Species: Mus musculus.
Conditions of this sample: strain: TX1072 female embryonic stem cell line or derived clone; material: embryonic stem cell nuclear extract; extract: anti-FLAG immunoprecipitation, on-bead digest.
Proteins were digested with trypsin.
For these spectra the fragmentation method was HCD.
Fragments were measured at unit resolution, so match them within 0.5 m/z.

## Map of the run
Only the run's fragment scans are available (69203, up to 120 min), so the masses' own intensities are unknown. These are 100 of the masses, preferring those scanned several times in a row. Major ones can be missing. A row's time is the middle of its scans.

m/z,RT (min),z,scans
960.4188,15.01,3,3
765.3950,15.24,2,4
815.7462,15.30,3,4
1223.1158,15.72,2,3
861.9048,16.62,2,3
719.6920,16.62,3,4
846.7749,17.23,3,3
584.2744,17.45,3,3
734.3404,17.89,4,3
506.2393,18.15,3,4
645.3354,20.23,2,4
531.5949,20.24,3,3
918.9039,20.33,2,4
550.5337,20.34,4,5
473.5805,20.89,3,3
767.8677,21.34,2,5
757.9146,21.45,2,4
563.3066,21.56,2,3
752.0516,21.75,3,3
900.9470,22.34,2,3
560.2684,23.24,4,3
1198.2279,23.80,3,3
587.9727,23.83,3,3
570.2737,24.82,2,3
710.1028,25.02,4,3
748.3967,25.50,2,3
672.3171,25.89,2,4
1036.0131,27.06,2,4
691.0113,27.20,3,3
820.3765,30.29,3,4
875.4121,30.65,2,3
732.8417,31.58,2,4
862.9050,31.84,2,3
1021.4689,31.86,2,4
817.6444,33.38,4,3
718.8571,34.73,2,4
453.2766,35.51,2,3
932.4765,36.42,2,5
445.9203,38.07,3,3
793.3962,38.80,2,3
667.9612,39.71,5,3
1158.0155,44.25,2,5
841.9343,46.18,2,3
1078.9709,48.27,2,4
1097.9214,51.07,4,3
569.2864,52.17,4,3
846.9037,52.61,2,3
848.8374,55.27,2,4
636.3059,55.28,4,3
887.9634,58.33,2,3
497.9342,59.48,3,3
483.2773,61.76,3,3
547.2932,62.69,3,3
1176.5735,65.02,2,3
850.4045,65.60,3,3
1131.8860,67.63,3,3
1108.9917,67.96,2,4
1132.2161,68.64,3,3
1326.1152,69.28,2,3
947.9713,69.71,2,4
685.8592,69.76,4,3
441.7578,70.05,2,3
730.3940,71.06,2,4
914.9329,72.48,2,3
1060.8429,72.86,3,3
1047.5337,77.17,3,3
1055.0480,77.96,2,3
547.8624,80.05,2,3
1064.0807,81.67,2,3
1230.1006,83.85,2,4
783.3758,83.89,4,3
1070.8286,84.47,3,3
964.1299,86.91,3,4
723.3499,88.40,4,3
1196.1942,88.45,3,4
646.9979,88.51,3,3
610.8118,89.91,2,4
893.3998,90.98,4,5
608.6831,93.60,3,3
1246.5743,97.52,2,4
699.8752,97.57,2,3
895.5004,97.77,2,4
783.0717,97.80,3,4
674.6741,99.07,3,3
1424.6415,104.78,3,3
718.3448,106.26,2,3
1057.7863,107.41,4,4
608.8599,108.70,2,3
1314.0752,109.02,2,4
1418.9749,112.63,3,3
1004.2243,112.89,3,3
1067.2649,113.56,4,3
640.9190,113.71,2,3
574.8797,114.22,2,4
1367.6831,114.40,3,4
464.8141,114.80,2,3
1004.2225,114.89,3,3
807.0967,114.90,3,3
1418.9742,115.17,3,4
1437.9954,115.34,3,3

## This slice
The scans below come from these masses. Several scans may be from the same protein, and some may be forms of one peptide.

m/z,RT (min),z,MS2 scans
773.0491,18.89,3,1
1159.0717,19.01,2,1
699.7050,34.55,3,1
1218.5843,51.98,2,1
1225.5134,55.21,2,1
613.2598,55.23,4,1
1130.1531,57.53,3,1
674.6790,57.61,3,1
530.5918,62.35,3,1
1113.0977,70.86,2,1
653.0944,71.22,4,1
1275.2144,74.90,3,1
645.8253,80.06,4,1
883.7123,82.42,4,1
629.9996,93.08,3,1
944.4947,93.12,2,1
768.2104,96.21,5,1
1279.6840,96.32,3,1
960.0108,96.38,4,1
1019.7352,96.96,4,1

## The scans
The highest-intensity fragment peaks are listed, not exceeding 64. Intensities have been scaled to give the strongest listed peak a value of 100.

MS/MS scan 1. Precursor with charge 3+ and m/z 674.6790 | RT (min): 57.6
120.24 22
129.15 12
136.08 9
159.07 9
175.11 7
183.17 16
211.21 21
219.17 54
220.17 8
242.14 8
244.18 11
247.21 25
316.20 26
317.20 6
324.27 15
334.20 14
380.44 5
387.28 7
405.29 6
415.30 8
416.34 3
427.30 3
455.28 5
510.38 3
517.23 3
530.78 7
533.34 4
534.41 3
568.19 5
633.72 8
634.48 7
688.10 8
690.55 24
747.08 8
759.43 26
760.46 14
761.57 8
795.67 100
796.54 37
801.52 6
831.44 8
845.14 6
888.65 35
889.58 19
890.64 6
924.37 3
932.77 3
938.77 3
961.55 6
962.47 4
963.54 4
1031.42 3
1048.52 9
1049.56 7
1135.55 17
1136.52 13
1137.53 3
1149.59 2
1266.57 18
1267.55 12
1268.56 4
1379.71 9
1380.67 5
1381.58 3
First choice: FVSVPIIMSSSDPEKTER
Confidence: 99%
Other possibilities: none
Assigned peaks:
175.11,y1
219.17,a2
247.21,b2
316.20,b3-H2O
334.20,b3
380.44,y6^2
387.28,y3-H2O
415.30,b4-H2O
416.34,b4-H2O M+1
533.34,y4
568.19,y10^2
633.72,y11^2
690.55,y12^2
747.08,y13^2
759.43,y6
760.46,y6 M+1
795.67,y14^2
845.14,y15^2
888.65,y16^2
961.55,y8
962.47,y8 M+1
1048.52,y9
1049.56,y9 M+1
1135.55,y10
1136.52,y10 M+1
1266.57,y11
1267.55,y11 M+1
1379.71,y12
1380.67,y12 M+1

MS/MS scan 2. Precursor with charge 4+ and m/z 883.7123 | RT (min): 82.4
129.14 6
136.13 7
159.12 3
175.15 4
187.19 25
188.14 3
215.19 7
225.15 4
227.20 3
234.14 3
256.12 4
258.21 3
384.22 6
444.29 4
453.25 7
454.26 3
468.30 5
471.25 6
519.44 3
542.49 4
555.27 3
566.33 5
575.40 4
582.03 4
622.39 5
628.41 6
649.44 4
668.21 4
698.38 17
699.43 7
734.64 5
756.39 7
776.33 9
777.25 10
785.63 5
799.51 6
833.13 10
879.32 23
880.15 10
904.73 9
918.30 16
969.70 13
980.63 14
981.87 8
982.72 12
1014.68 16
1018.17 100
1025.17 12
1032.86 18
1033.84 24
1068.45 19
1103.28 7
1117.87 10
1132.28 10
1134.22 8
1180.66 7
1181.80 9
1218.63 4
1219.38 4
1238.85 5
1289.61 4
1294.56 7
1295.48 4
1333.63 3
First choice: HSELTEEKTLEVATQAVLSVRDPQLPCPGLNR at M+1
Confidence: 95%
Other possibilities: none
Assigned peaks:
175.15,y1
225.15,b2
234.14,b4^2
384.22,y3-H2O
756.39,y7
833.13,y15^2
879.32,p-H2O^4
918.30,y17^2
980.63,y9-NH3
1025.17,b19-H2O^2 or b28^3
1032.86,y19^2
1033.84,b19^2
1068.45,y20^2
1117.87,y21^2
1132.28,y31^3
1219.38,b22^2
1238.85,y23^2

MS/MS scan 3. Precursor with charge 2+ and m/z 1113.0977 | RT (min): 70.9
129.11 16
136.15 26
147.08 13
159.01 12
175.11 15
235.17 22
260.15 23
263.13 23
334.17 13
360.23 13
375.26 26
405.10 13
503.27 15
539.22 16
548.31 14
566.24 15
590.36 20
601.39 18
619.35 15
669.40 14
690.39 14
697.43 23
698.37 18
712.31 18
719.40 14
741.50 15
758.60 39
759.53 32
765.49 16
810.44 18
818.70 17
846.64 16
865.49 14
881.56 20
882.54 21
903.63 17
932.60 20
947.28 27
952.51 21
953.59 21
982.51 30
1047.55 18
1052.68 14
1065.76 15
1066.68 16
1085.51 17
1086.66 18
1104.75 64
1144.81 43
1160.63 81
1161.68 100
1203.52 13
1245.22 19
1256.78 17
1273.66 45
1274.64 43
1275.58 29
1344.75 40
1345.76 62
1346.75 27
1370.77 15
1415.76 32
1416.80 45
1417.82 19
First choice: YVASYLLAALGGNSSPSAKDIK
Confidence: 99%
Other possibilities: none
Assigned peaks:
129.11,y1-H2O
147.08,y1
235.17,a2
260.15,y2
263.13,b2
334.17,b3
375.26,y3
503.27,y4
566.24,b5-H2O
669.40,a6
697.43,b6
741.50,y7-NH3
758.60,y7
810.44,b7
881.56,b8
932.60,y9
952.51,b9
982.51,y20^2
1047.55,b10-H2O
1065.76,b10
1160.63,y12
1161.68,b12-H2O
1273.66,y13
1274.64,y13 M+1
1344.75,y14
1415.76,y15

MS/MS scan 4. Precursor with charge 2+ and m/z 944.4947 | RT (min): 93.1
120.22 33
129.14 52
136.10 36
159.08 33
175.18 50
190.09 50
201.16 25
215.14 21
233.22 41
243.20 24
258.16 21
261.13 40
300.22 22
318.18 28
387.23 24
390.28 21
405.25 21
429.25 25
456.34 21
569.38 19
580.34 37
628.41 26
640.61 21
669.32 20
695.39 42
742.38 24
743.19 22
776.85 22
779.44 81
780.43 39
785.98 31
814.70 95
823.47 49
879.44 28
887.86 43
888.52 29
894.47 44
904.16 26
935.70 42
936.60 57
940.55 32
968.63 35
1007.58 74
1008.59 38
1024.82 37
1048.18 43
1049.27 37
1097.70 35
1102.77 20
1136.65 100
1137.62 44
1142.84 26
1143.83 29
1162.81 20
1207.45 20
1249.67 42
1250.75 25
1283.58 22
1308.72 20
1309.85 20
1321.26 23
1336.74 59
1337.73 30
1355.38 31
First choice: LFGSFSLEALKDLYER
Confidence: 99%
Other possibilities: none
Assigned peaks:
120.22,Imm-F
136.10,Imm-Y
175.18,y1
233.22,a2
243.20,b2-H2O
261.13,b2
300.22,b3-H2O
318.18,b3
387.23,b4-H2O
405.25,b4
580.34,y4
695.39,y5
742.38,y12^2
785.98,y13^2
814.70,y14^2
823.47,y6
935.70,p-H2O^2
936.60,y7
1007.58,y8
1008.59,y8 M+1
1136.65,y9
1137.62,y9 M+1
1249.67,y10
1250.75,y10 M+1
1308.72,b12
1336.74,y11
1337.73,y11 M+1

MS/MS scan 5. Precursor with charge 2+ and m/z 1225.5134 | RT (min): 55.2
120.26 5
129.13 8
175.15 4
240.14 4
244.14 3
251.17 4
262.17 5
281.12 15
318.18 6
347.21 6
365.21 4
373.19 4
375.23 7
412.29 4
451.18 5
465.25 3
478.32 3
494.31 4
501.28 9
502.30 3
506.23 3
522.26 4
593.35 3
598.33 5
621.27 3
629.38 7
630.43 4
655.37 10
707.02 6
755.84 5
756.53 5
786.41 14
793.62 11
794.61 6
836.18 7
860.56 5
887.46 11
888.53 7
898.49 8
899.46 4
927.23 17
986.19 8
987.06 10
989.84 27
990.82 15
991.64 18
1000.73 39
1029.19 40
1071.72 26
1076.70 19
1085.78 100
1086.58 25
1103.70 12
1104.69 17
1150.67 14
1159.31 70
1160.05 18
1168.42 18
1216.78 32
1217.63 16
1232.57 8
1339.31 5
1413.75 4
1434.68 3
First choice: KDEKKEESEESDDDMGFGLFD
Confidence: 99%
Other possibilities: none
Assigned peaks:
120.26,Imm-F
244.14,b2
281.12,y2
373.19,b3
451.18,y4
501.28,b4
502.30,b4 M+1
598.33,y5
629.38,b5
630.43,b5 M+1
655.37,y6
786.41,y7
887.46,b7
888.53,b7 M+1
898.49,b15^2
1000.73,b17^2
1029.19,b18^2
1085.78,b19^2
1103.70,b9
1159.31,b20^2
1216.78,p-H2O^2
1232.57,b10
1434.68,b12

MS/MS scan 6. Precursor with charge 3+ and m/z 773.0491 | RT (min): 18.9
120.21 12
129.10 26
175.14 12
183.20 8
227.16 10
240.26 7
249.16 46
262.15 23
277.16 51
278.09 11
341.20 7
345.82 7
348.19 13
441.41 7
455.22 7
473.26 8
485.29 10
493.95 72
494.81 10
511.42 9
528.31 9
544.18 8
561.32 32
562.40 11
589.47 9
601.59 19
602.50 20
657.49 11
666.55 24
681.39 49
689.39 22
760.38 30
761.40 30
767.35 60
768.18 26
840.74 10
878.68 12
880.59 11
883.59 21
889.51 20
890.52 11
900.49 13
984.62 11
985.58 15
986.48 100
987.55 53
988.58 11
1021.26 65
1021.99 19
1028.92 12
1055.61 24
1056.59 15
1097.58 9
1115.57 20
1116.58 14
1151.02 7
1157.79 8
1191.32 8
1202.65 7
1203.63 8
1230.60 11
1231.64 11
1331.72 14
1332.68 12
First choice: FEAGSKEKPLDEPEAQGLESR
Confidence: 99%
Other possibilities: none
Assigned peaks:
175.14,y1
249.16,a2
262.15,y2
277.16,b2
348.19,b3
493.95,y9^2
561.32,y5
562.40,y5 M+1
657.49,b12-H2O^2 or y18^3
666.55,b12^2
681.39,y19^3
689.39,y6
760.38,y7
767.35,p-H2O^3
889.51,y8
890.52,y8 M+1
985.58,y18^2
986.48,y9
987.55,y9 M+1
1021.26,y19^2
1028.92,b19^2
1097.58,y10-H2O
1115.57,y10
1116.58,y10 M+1
1202.65,b11
1230.60,y11
1231.64,y11 M+1
1331.72,b12
1332.68,b12 M+1

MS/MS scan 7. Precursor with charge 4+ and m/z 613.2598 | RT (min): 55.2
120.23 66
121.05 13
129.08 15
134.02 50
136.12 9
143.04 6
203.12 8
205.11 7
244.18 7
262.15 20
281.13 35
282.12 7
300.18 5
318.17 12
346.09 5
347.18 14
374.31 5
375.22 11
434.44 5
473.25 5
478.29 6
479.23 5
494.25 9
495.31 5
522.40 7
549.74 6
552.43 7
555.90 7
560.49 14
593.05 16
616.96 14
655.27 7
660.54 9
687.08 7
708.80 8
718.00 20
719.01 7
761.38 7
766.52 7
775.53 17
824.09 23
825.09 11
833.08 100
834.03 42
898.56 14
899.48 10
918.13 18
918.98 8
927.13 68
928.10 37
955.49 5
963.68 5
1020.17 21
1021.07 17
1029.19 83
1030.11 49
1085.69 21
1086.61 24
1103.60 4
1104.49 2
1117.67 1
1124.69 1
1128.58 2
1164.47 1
The same neutral mass as scan 5, in a different charge state and at about the same time. Recurring here: scan 5's b2, b9, b15^2, b18^2, b19^2, y2 and y6.
First choice: KDEKKEESEESDDDMGFGLFD
Confidence: 99%
Other possibilities: none
Assigned peaks:
120.23,Imm-F
134.02,y1
244.18,b2
281.13,y2
552.43,b9^2
616.96,b10^2
655.27,y6
660.54,b11^2
708.80,b12-H2O^2
718.00,b12^2
766.52,b13-H2O^2
775.53,b13^2
824.09,b14-H2O^2
833.08,b14^2
898.56,b15^2
918.13,b16-H2O^2
927.13,b16^2
1020.17,b18-H2O^2
1029.19,b18^2
1085.69,b19^2
1086.61,b9-NH3
1103.60,b9
1104.49,b9 M+1

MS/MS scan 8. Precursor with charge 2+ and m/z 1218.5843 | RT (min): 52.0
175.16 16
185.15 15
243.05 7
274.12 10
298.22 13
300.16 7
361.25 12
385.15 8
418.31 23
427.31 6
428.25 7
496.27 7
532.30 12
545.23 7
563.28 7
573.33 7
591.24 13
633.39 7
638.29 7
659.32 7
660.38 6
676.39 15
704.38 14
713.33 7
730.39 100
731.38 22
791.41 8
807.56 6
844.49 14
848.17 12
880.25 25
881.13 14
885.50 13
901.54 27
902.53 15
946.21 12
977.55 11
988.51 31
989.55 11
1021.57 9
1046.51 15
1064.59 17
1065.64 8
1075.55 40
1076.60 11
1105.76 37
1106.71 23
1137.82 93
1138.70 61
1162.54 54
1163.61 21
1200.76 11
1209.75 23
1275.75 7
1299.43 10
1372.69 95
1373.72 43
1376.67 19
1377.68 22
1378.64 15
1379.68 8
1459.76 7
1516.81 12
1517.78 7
First choice: LALEGGYSEGSPLSSSGNPTNGSVR
Confidence: 99%
Other possibilities: none
Assigned peaks:
175.16,y1
185.15,b2
274.12,y2
298.22,b3
361.25,y3
418.31,y4
427.31,b4
532.30,y5
633.39,y6
638.29,y13^2
676.39,a7
704.38,b7
713.33,y7-NH3
730.39,y7
731.38,y7 M+1
791.41,b8
844.49,y8
901.54,y9
977.55,b10
988.51,y10
989.55,y10 M+1
1046.51,b11-H2O
1064.59,b11
1065.64,b11 M+1
1075.55,y11
1076.60,y11 M+1
1162.54,y12
1163.61,y12 M+1
1209.75,p-H2O^2
1275.75,y13
1372.69,y14
1373.72,y14 M+1
1459.76,y15
1516.81,y16

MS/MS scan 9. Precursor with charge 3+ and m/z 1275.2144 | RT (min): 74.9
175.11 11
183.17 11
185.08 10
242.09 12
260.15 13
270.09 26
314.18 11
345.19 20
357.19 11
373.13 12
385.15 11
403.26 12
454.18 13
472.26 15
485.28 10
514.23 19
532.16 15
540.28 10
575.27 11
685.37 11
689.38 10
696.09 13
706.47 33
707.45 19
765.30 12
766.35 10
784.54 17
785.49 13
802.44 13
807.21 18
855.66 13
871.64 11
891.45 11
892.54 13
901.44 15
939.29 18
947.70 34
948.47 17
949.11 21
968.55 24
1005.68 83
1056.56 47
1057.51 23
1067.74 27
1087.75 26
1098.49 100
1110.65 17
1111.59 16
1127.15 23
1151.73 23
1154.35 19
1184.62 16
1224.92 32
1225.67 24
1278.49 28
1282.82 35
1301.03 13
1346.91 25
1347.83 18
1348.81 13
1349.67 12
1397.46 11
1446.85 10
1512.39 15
First choice: EAEDSPGDPSFQDFEYPEYDDYRAEAFLHQQK
Confidence: 90%
Other possibilities: none
Assigned peaks:
183.17,b2-H2O
385.15,y3-H2O
403.26,y3
514.23,b5-H2O
532.16,b5
540.28,y4
696.09,y11^2
855.66,y20^3
871.64,y7
1005.68,y16^2
1098.49,y27^3
1151.73,y18^2
1224.92,y19^2
1282.82,y20^2
1346.91,y21^2
1512.39,y24^2

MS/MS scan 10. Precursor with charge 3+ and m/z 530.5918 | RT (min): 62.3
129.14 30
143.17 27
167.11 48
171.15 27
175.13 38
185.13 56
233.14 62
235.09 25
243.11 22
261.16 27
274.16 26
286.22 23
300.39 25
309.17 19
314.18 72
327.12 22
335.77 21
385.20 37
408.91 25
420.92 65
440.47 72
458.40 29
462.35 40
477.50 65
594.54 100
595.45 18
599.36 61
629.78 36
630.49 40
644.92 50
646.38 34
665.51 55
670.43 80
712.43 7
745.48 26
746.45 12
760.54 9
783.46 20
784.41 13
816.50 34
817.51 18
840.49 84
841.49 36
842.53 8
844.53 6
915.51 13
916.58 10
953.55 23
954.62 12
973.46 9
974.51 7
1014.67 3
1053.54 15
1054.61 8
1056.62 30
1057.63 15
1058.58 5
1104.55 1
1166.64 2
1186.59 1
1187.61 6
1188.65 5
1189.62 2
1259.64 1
First choice: EMAAMCLGLAHSLSR
Confidence: 99%
Other possibilities: none
Assigned peaks:
175.13,y1
233.14,a2
243.11,b2-H2O
261.16,b2
300.39,y5^2
314.18,b3-H2O
335.77,y6^2
385.20,b4-H2O
420.92,y8^2
462.35,y4
477.50,y9^2
594.54,y11^2
599.36,y5
629.78,y12^2
665.51,y13^2
670.43,y6
783.46,y7
784.41,y7 M+1
840.49,y8
841.49,y8 M+1
953.55,y9
954.62,y9 M+1
973.46,b10-H2O
974.51,b10-H2O M+1
1056.62,y10
1057.63,y10 M+1
1187.61,y11
1188.65,y11 M+1

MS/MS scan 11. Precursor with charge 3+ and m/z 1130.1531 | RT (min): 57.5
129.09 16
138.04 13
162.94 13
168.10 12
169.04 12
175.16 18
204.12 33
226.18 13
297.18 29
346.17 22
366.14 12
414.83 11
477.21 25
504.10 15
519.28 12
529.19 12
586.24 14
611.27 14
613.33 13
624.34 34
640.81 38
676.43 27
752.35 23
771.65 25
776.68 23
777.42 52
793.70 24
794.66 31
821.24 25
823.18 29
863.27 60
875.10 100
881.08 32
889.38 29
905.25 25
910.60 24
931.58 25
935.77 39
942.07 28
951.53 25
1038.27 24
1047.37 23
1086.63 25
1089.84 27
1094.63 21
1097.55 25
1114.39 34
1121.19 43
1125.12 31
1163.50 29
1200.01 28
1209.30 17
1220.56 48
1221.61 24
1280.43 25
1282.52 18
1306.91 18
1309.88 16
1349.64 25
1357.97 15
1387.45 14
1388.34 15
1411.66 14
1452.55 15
First choice: REFQDTPYNEMTGAPAQCEGPDQAQFMGNR
Confidence: 99%
Other possibilities: none
Assigned peaks:
129.09,a1
175.16,y1
346.17,y3
477.21,y4
519.28,b8^2
624.34,y5
640.81,b10^2
676.43,b5
752.35,y6
777.42,b6
875.10,y16^2
905.25,b16^2
910.60,y17^2
951.53,y8
1163.50,y10
1220.56,y11
1221.61,y11 M+1
1306.91,y24^2
1349.64,y12
1411.66,b11
1452.55,y13

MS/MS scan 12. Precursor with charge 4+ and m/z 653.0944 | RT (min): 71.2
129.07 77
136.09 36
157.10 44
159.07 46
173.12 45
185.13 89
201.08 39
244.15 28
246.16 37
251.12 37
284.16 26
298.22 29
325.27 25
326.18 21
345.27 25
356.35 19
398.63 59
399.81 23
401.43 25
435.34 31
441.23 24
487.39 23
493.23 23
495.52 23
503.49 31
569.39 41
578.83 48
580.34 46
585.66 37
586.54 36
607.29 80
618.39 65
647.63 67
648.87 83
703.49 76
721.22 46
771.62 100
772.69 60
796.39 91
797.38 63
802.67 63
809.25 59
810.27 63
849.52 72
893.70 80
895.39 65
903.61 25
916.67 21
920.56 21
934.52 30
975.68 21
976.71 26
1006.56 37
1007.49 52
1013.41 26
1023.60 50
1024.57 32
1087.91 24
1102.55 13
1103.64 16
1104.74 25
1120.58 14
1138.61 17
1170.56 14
First choice: IALHIEKEMFNLFQVTDNRYK
Confidence: 99%
Other possibilities: none
Assigned peaks:
129.07,y1-H2O
136.09,Imm-Y
157.10,a2
185.13,b2
298.22,b3
435.34,b4
580.34,y4
607.29,b10^2
648.87,p-H2O^4
771.62,y18^3
796.39,y6
809.25,y19^3
895.39,y7
934.52,b8
1023.60,y8
1024.57,y8 M+1
1087.91,y17^2
1170.56,y9

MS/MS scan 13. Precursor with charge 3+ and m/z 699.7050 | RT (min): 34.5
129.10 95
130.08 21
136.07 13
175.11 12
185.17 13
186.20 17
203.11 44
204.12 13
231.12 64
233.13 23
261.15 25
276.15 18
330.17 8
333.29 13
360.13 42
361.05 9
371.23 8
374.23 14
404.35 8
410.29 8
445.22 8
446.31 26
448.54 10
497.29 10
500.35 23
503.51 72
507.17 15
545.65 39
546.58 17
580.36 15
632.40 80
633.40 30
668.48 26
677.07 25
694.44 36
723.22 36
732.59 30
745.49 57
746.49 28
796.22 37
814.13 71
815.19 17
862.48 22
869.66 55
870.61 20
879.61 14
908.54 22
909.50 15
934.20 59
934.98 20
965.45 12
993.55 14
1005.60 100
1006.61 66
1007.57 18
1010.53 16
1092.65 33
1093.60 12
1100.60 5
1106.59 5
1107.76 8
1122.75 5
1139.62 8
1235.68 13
First choice: TEEFKQSGGKPYLSVITGR
Confidence: 99%
Other possibilities: none
Assigned peaks:
136.07,Imm-Y
175.11,y1
203.11,a2
231.12,b2
333.29,y3
360.13,b3
361.05,b3 M+1
446.31,y4
503.51,y9^2
507.17,b4
580.36,y16^3
632.40,y6
633.40,y6 M+1
677.07,b12^2
745.49,y7
746.49,y7 M+1
796.22,y15^2
869.66,y16^2
908.54,y8
909.50,y8 M+1
934.20,y17^2
1005.60,y9
1006.61,y9 M+1
1092.65,b10
1093.60,b10 M+1

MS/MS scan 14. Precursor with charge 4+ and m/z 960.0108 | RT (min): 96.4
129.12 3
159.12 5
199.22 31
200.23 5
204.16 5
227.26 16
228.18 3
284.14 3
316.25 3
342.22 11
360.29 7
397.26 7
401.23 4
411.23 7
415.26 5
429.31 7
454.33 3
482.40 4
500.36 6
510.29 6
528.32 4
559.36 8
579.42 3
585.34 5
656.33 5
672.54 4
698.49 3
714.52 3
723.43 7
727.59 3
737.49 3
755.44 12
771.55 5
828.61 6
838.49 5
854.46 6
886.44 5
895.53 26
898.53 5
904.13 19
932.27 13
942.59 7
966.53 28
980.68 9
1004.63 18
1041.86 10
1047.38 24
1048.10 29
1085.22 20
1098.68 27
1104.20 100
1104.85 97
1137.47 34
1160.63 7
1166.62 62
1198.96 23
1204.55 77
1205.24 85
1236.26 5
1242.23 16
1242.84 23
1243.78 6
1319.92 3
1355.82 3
First choice: ILDSVGIEADDDRLNKVISELNGKNIEDVIAQGVGK
Confidence: 99%
Other possibilities: none
Assigned peaks:
129.12,y1-H2O
199.22,a2
204.16,y2
227.26,b2
342.22,b3
360.29,y4
401.23,a4
411.23,b4-H2O
429.31,b4
500.36,a5
510.29,b5-H2O
528.32,b5
559.36,y6
585.34,b6
672.54,y7
698.49,b7
714.52,y14^2
771.55,y8
886.44,y9
898.53,b9
904.13,y25^3 or b25^3
980.68,y27^3
1004.63,y28^3
1041.86,y20^2 or y29-NH3^3
1047.38,y29^3
1085.22,y30^3
1104.20,y31^3
1204.55,y34^3
1205.24,b22^2
1242.23,y35^3
1242.84,y12

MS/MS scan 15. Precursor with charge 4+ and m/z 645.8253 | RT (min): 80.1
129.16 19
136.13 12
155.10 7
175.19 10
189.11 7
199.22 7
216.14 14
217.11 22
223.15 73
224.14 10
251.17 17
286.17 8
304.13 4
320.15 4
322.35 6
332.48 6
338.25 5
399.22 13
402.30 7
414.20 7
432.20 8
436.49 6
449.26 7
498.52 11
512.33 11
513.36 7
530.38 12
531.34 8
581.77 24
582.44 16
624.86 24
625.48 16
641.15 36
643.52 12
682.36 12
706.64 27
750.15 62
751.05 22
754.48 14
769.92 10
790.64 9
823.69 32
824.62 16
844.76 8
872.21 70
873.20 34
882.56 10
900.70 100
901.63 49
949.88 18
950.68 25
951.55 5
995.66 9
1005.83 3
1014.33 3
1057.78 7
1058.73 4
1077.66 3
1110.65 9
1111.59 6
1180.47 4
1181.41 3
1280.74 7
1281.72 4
First choice: SYSESQVGPFSMGLDLKEIISHR
Confidence: 99%
Other possibilities: none
Assigned peaks:
136.13,Imm-Y
175.19,y1
223.15,a2
251.17,b2
320.15,b3-H2O
338.25,b3
399.22,y3
449.26,b4-H2O
498.52,y8^2
512.33,y4
581.77,y15^3
625.48,y5
641.15,y11^2
682.36,b6
706.64,y12^2
750.15,y13^2
754.48,y6
823.69,y14^2
872.21,y15^2
882.56,y7
900.70,y16^2
949.88,y17^2
995.66,y8
1014.33,y18^2
1057.78,y19^2
1110.65,y9
1111.59,y9 M+1
1280.74,y11
1281.72,y11 M+1

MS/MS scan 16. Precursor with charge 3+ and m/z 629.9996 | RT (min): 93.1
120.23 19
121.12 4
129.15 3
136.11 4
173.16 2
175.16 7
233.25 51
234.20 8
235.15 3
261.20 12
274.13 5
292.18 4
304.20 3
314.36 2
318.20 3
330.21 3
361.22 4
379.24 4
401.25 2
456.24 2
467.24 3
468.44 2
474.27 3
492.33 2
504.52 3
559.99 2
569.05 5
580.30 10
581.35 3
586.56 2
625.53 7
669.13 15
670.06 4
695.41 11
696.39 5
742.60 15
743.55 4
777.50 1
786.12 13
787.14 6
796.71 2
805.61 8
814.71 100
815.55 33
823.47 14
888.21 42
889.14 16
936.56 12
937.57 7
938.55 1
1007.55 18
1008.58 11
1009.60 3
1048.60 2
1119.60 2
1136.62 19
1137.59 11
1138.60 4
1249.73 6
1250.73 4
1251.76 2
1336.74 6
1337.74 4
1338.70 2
Same neutral mass as scan 4, in a different charge state and at about the same time. Shared peaks include scan 4's y7, y8, y9, y10, y11, y12^2, y13^2 and y14^2.
First choice: LFGSFSLEALKDLYER
Confidence: 99%
Other possibilities: none
Assigned peaks:
120.23,Imm-F
136.11,Imm-Y
175.16,y1
233.25,a2
261.20,b2
304.20,y2
318.20,b3
467.24,y3
504.52,y8^2
569.05,y9^2
580.30,y4
581.35,y4 M+1
625.53,y10^2
669.13,y11^2
695.41,y5
696.39,y5 M+1
742.60,y12^2
786.12,y13^2
805.61,y14-H2O^2
814.71,y14^2
823.47,y6
888.21,y15^2
936.56,y7
937.57,y7 M+1
1007.55,y8
1008.58,y8 M+1
1136.62,y9
1137.59,y9 M+1
1249.73,y10
1250.73,y10 M+1
1336.74,y11
1337.74,y11 M+1

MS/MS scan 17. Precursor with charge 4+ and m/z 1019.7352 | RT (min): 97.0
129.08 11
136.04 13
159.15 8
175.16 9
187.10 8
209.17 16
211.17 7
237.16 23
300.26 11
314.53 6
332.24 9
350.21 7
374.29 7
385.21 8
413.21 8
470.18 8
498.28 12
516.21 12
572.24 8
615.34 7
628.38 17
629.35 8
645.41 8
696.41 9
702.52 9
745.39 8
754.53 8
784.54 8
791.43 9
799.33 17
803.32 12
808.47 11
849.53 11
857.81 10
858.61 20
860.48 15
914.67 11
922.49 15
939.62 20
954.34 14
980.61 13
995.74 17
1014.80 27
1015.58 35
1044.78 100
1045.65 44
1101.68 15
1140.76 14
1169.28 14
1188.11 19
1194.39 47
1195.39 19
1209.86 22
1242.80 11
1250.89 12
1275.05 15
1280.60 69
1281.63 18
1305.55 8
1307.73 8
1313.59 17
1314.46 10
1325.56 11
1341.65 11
First choice: ADLSEPSVEFGTNDNLGEIPLYPAHEAYWGTSPEELK
Confidence: 90%
Other possibilities: none
Assigned peaks:
129.08,y1-H2O
136.04,Imm-Y
159.15,Imm-W
187.10,b2
300.26,b3
498.28,b5-H2O
516.21,b5
615.34,y5
702.52,y6
799.33,b8
803.32,y7
860.48,y8
939.62,y16^2
1015.58,p-H2O^4
1044.78,y18^2
1194.39,y21^2
1250.89,y22^2
1280.60,y11
1281.63,y11 M+1
1307.73,y23^2

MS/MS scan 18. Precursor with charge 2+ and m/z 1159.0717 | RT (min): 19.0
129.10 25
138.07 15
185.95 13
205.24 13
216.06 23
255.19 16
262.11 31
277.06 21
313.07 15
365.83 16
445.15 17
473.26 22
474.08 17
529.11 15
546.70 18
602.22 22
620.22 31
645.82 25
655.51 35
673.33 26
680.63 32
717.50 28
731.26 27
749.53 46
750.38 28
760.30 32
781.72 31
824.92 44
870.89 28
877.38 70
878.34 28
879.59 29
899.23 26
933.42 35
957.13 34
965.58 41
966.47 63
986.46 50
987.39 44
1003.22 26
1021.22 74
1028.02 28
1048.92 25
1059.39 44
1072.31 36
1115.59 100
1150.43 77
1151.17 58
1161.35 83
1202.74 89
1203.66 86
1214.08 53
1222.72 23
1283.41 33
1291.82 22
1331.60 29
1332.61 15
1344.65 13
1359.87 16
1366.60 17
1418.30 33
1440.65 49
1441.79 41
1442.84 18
Same neutral mass as scan 6, at another charge and at about the same time. The peaks in common include that scan's b2, b11, b12, y2, y7, y9, y10 and y19^2.
First choice: FEAGSKEKPLDEPEAQGLESR
Confidence: 99%
Other possibilities: none
Assigned peaks:
262.11,y2
277.06,b2
602.22,b6-H2O
620.22,b6
731.26,b7-H2O
749.53,b7
750.38,b7 M+1
760.30,y7
877.38,b8
878.34,b8 M+1
957.13,y17^2
986.46,y9
1021.22,y19^2
1072.31,b20^2
1115.59,y10
1150.43,p-H2O^2
1202.74,b11
1331.60,b12
1332.61,b12 M+1
1440.65,y13
1441.79,y13 M+1

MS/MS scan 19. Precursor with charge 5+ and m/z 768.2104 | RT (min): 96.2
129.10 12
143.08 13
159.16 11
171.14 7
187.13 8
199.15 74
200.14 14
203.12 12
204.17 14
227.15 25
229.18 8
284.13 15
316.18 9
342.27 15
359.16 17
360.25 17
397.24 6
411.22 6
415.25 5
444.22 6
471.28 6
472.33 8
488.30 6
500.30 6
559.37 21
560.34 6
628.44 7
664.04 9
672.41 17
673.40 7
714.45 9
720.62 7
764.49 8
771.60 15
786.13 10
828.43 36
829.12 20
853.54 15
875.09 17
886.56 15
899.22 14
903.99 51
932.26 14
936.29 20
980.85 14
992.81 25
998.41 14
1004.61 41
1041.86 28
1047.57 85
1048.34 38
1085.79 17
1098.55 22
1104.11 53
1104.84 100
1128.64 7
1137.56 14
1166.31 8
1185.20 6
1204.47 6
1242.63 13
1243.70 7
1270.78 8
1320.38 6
The same neutral mass as scan 14, in a different charge state and at about the same time. Shared peaks include that scan's y9, y12, y14^2, y27^3, y28^3, y29^3, y31^3 and y34^3.
First choice: ILDSVGIEADDDRLNKVISELNGKNIEDVIAQGVGK
Confidence: 99%
Other possibilities: none
Assigned peaks:
129.10,y1-H2O
187.13,y2-NH3
199.15,a2
204.17,y2
227.15,b2
342.27,b3
360.25,y4
411.22,b4-H2O
471.28,y5-NH3
488.30,y5
500.30,a5
559.37,y6
560.34,y6 M+1
672.41,y7
673.40,y7 M+1
714.45,y14^2
771.60,y8 or y15^2
828.43,y16^2
886.56,y9
903.99,y25^3 or b25^3
936.29,y18^2
980.85,y27^3
992.81,y19^2
1004.61,y28^3
1047.57,y29^3
1104.11,y31^3
1166.31,y33^3
1204.47,y34^3
1242.63,y12

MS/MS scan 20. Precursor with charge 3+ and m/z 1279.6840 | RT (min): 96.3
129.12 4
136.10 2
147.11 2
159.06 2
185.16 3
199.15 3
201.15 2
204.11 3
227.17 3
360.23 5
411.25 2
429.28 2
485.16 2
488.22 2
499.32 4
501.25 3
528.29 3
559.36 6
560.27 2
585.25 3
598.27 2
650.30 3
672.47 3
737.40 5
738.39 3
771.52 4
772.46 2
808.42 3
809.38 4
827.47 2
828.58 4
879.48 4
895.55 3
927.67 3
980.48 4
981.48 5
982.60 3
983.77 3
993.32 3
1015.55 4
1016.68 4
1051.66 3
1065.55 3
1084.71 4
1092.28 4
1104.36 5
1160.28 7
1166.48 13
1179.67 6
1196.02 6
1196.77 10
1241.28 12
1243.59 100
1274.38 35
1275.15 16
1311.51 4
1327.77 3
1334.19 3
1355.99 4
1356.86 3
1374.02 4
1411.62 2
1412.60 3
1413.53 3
Same neutral mass as scan 19, in a different charge state and at about the same time. Shared peaks include scan 19's b2, y2, y4, y5, y6 and y7.
First choice: ILDSVGIEADDDRLNKVISELNGKNIEDVIAQGVGK
Confidence: 99%
Other possibilities: none
Assigned peaks:
129.12,y1-H2O
147.11,y1
199.15,a2
204.11,y2
227.17,b2
360.23,y4
411.25,b4-H2O
429.28,b4
488.22,y5
528.29,b5
559.36,y6
560.27,y6 M+1
585.25,b6
672.47,y7
771.52,y8
827.47,b8
1015.55,y10
1092.28,b20^2
1196.77,b22-H2O^2
1243.59,b12

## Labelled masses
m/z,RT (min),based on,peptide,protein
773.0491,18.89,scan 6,FEAGSKEKPLDEPEAQGLESR,Dido1
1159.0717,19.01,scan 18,FEAGSKEKPLDEPEAQGLESR,Dido1
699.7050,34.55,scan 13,TEEFKQSGGKPYLSVITGR,N4bp2
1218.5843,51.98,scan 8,LALEGGYSEGSPLSSSGNPTNGSVR,N4bp2
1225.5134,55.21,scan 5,KDEKKEESEESDDDMGFGLFD,Rplp2
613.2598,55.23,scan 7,KDEKKEESEESDDDMGFGLFD,Rplp2
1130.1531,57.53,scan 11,REFQDTPYNEMTGAPAQCEGPDQAQFMGNR,Dido1
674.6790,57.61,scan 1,FVSVPIIMSSSDPEKTER,N4bp2
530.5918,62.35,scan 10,EMAAMCLGLAHSLSR,Nop58
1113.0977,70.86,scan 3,YVASYLLAALGGNSSPSAKDIK,Rplp2
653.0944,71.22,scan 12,IALHIEKEMFNLFQVTDNRYK,Dido1
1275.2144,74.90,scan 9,EAEDSPGDPSFQDFEYPEYDDYRAEAFLHQQK,N4bp2
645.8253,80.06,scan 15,SYSESQVGPFSMGLDLKEIISHR,N4bp2
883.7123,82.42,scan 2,HSELTEEKTLEVATQAVLSVRDPQLPCPGLNR at M+1,N4bp2
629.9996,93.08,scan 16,LFGSFSLEALKDLYER,N4bp2
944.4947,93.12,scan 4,LFGSFSLEALKDLYER,N4bp2
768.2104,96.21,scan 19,ILDSVGIEADDDRLNKVISELNGKNIEDVIAQGVGK,Rplp2
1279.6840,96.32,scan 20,ILDSVGIEADDDRLNKVISELNGKNIEDVIAQGVGK,Rplp2
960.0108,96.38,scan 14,ILDSVGIEADDDRLNKVISELNGKNIEDVIAQGVGK,Rplp2
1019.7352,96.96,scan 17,ADLSEPSVEFGTNDNLGEIPLYPAHEAYWGTSPEELK,N4bp2

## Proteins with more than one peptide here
- Scans 1, 2, 4, 8, 9, 13, 15, 16 and 17: 8 peptides of NEDD4-binding protein 2-like 2 (N4bp2, F8VQG7). These scans cover residues 151-175, 499-516, 549-580, 814-850, 1008-1023, 1054-1076, 1509-1540 and 1621-1639 of its 1678 residues.
- Scans 3, 5, 7, 14, 19 and 20: 3 peptides of Large ribosomal subunit protein P2 (Rplp2, P99027). These scans cover residues 3-24, 26-61 and 95-115 of its 115 residues.
- Scans 6, 11, 12 and 18: 3 peptides of Death-inducer obliterator 1 (Dido1, Q8C9B9). These scans cover residues 699-719, 1866-1895 and 2103-2123 of its 2256 residues.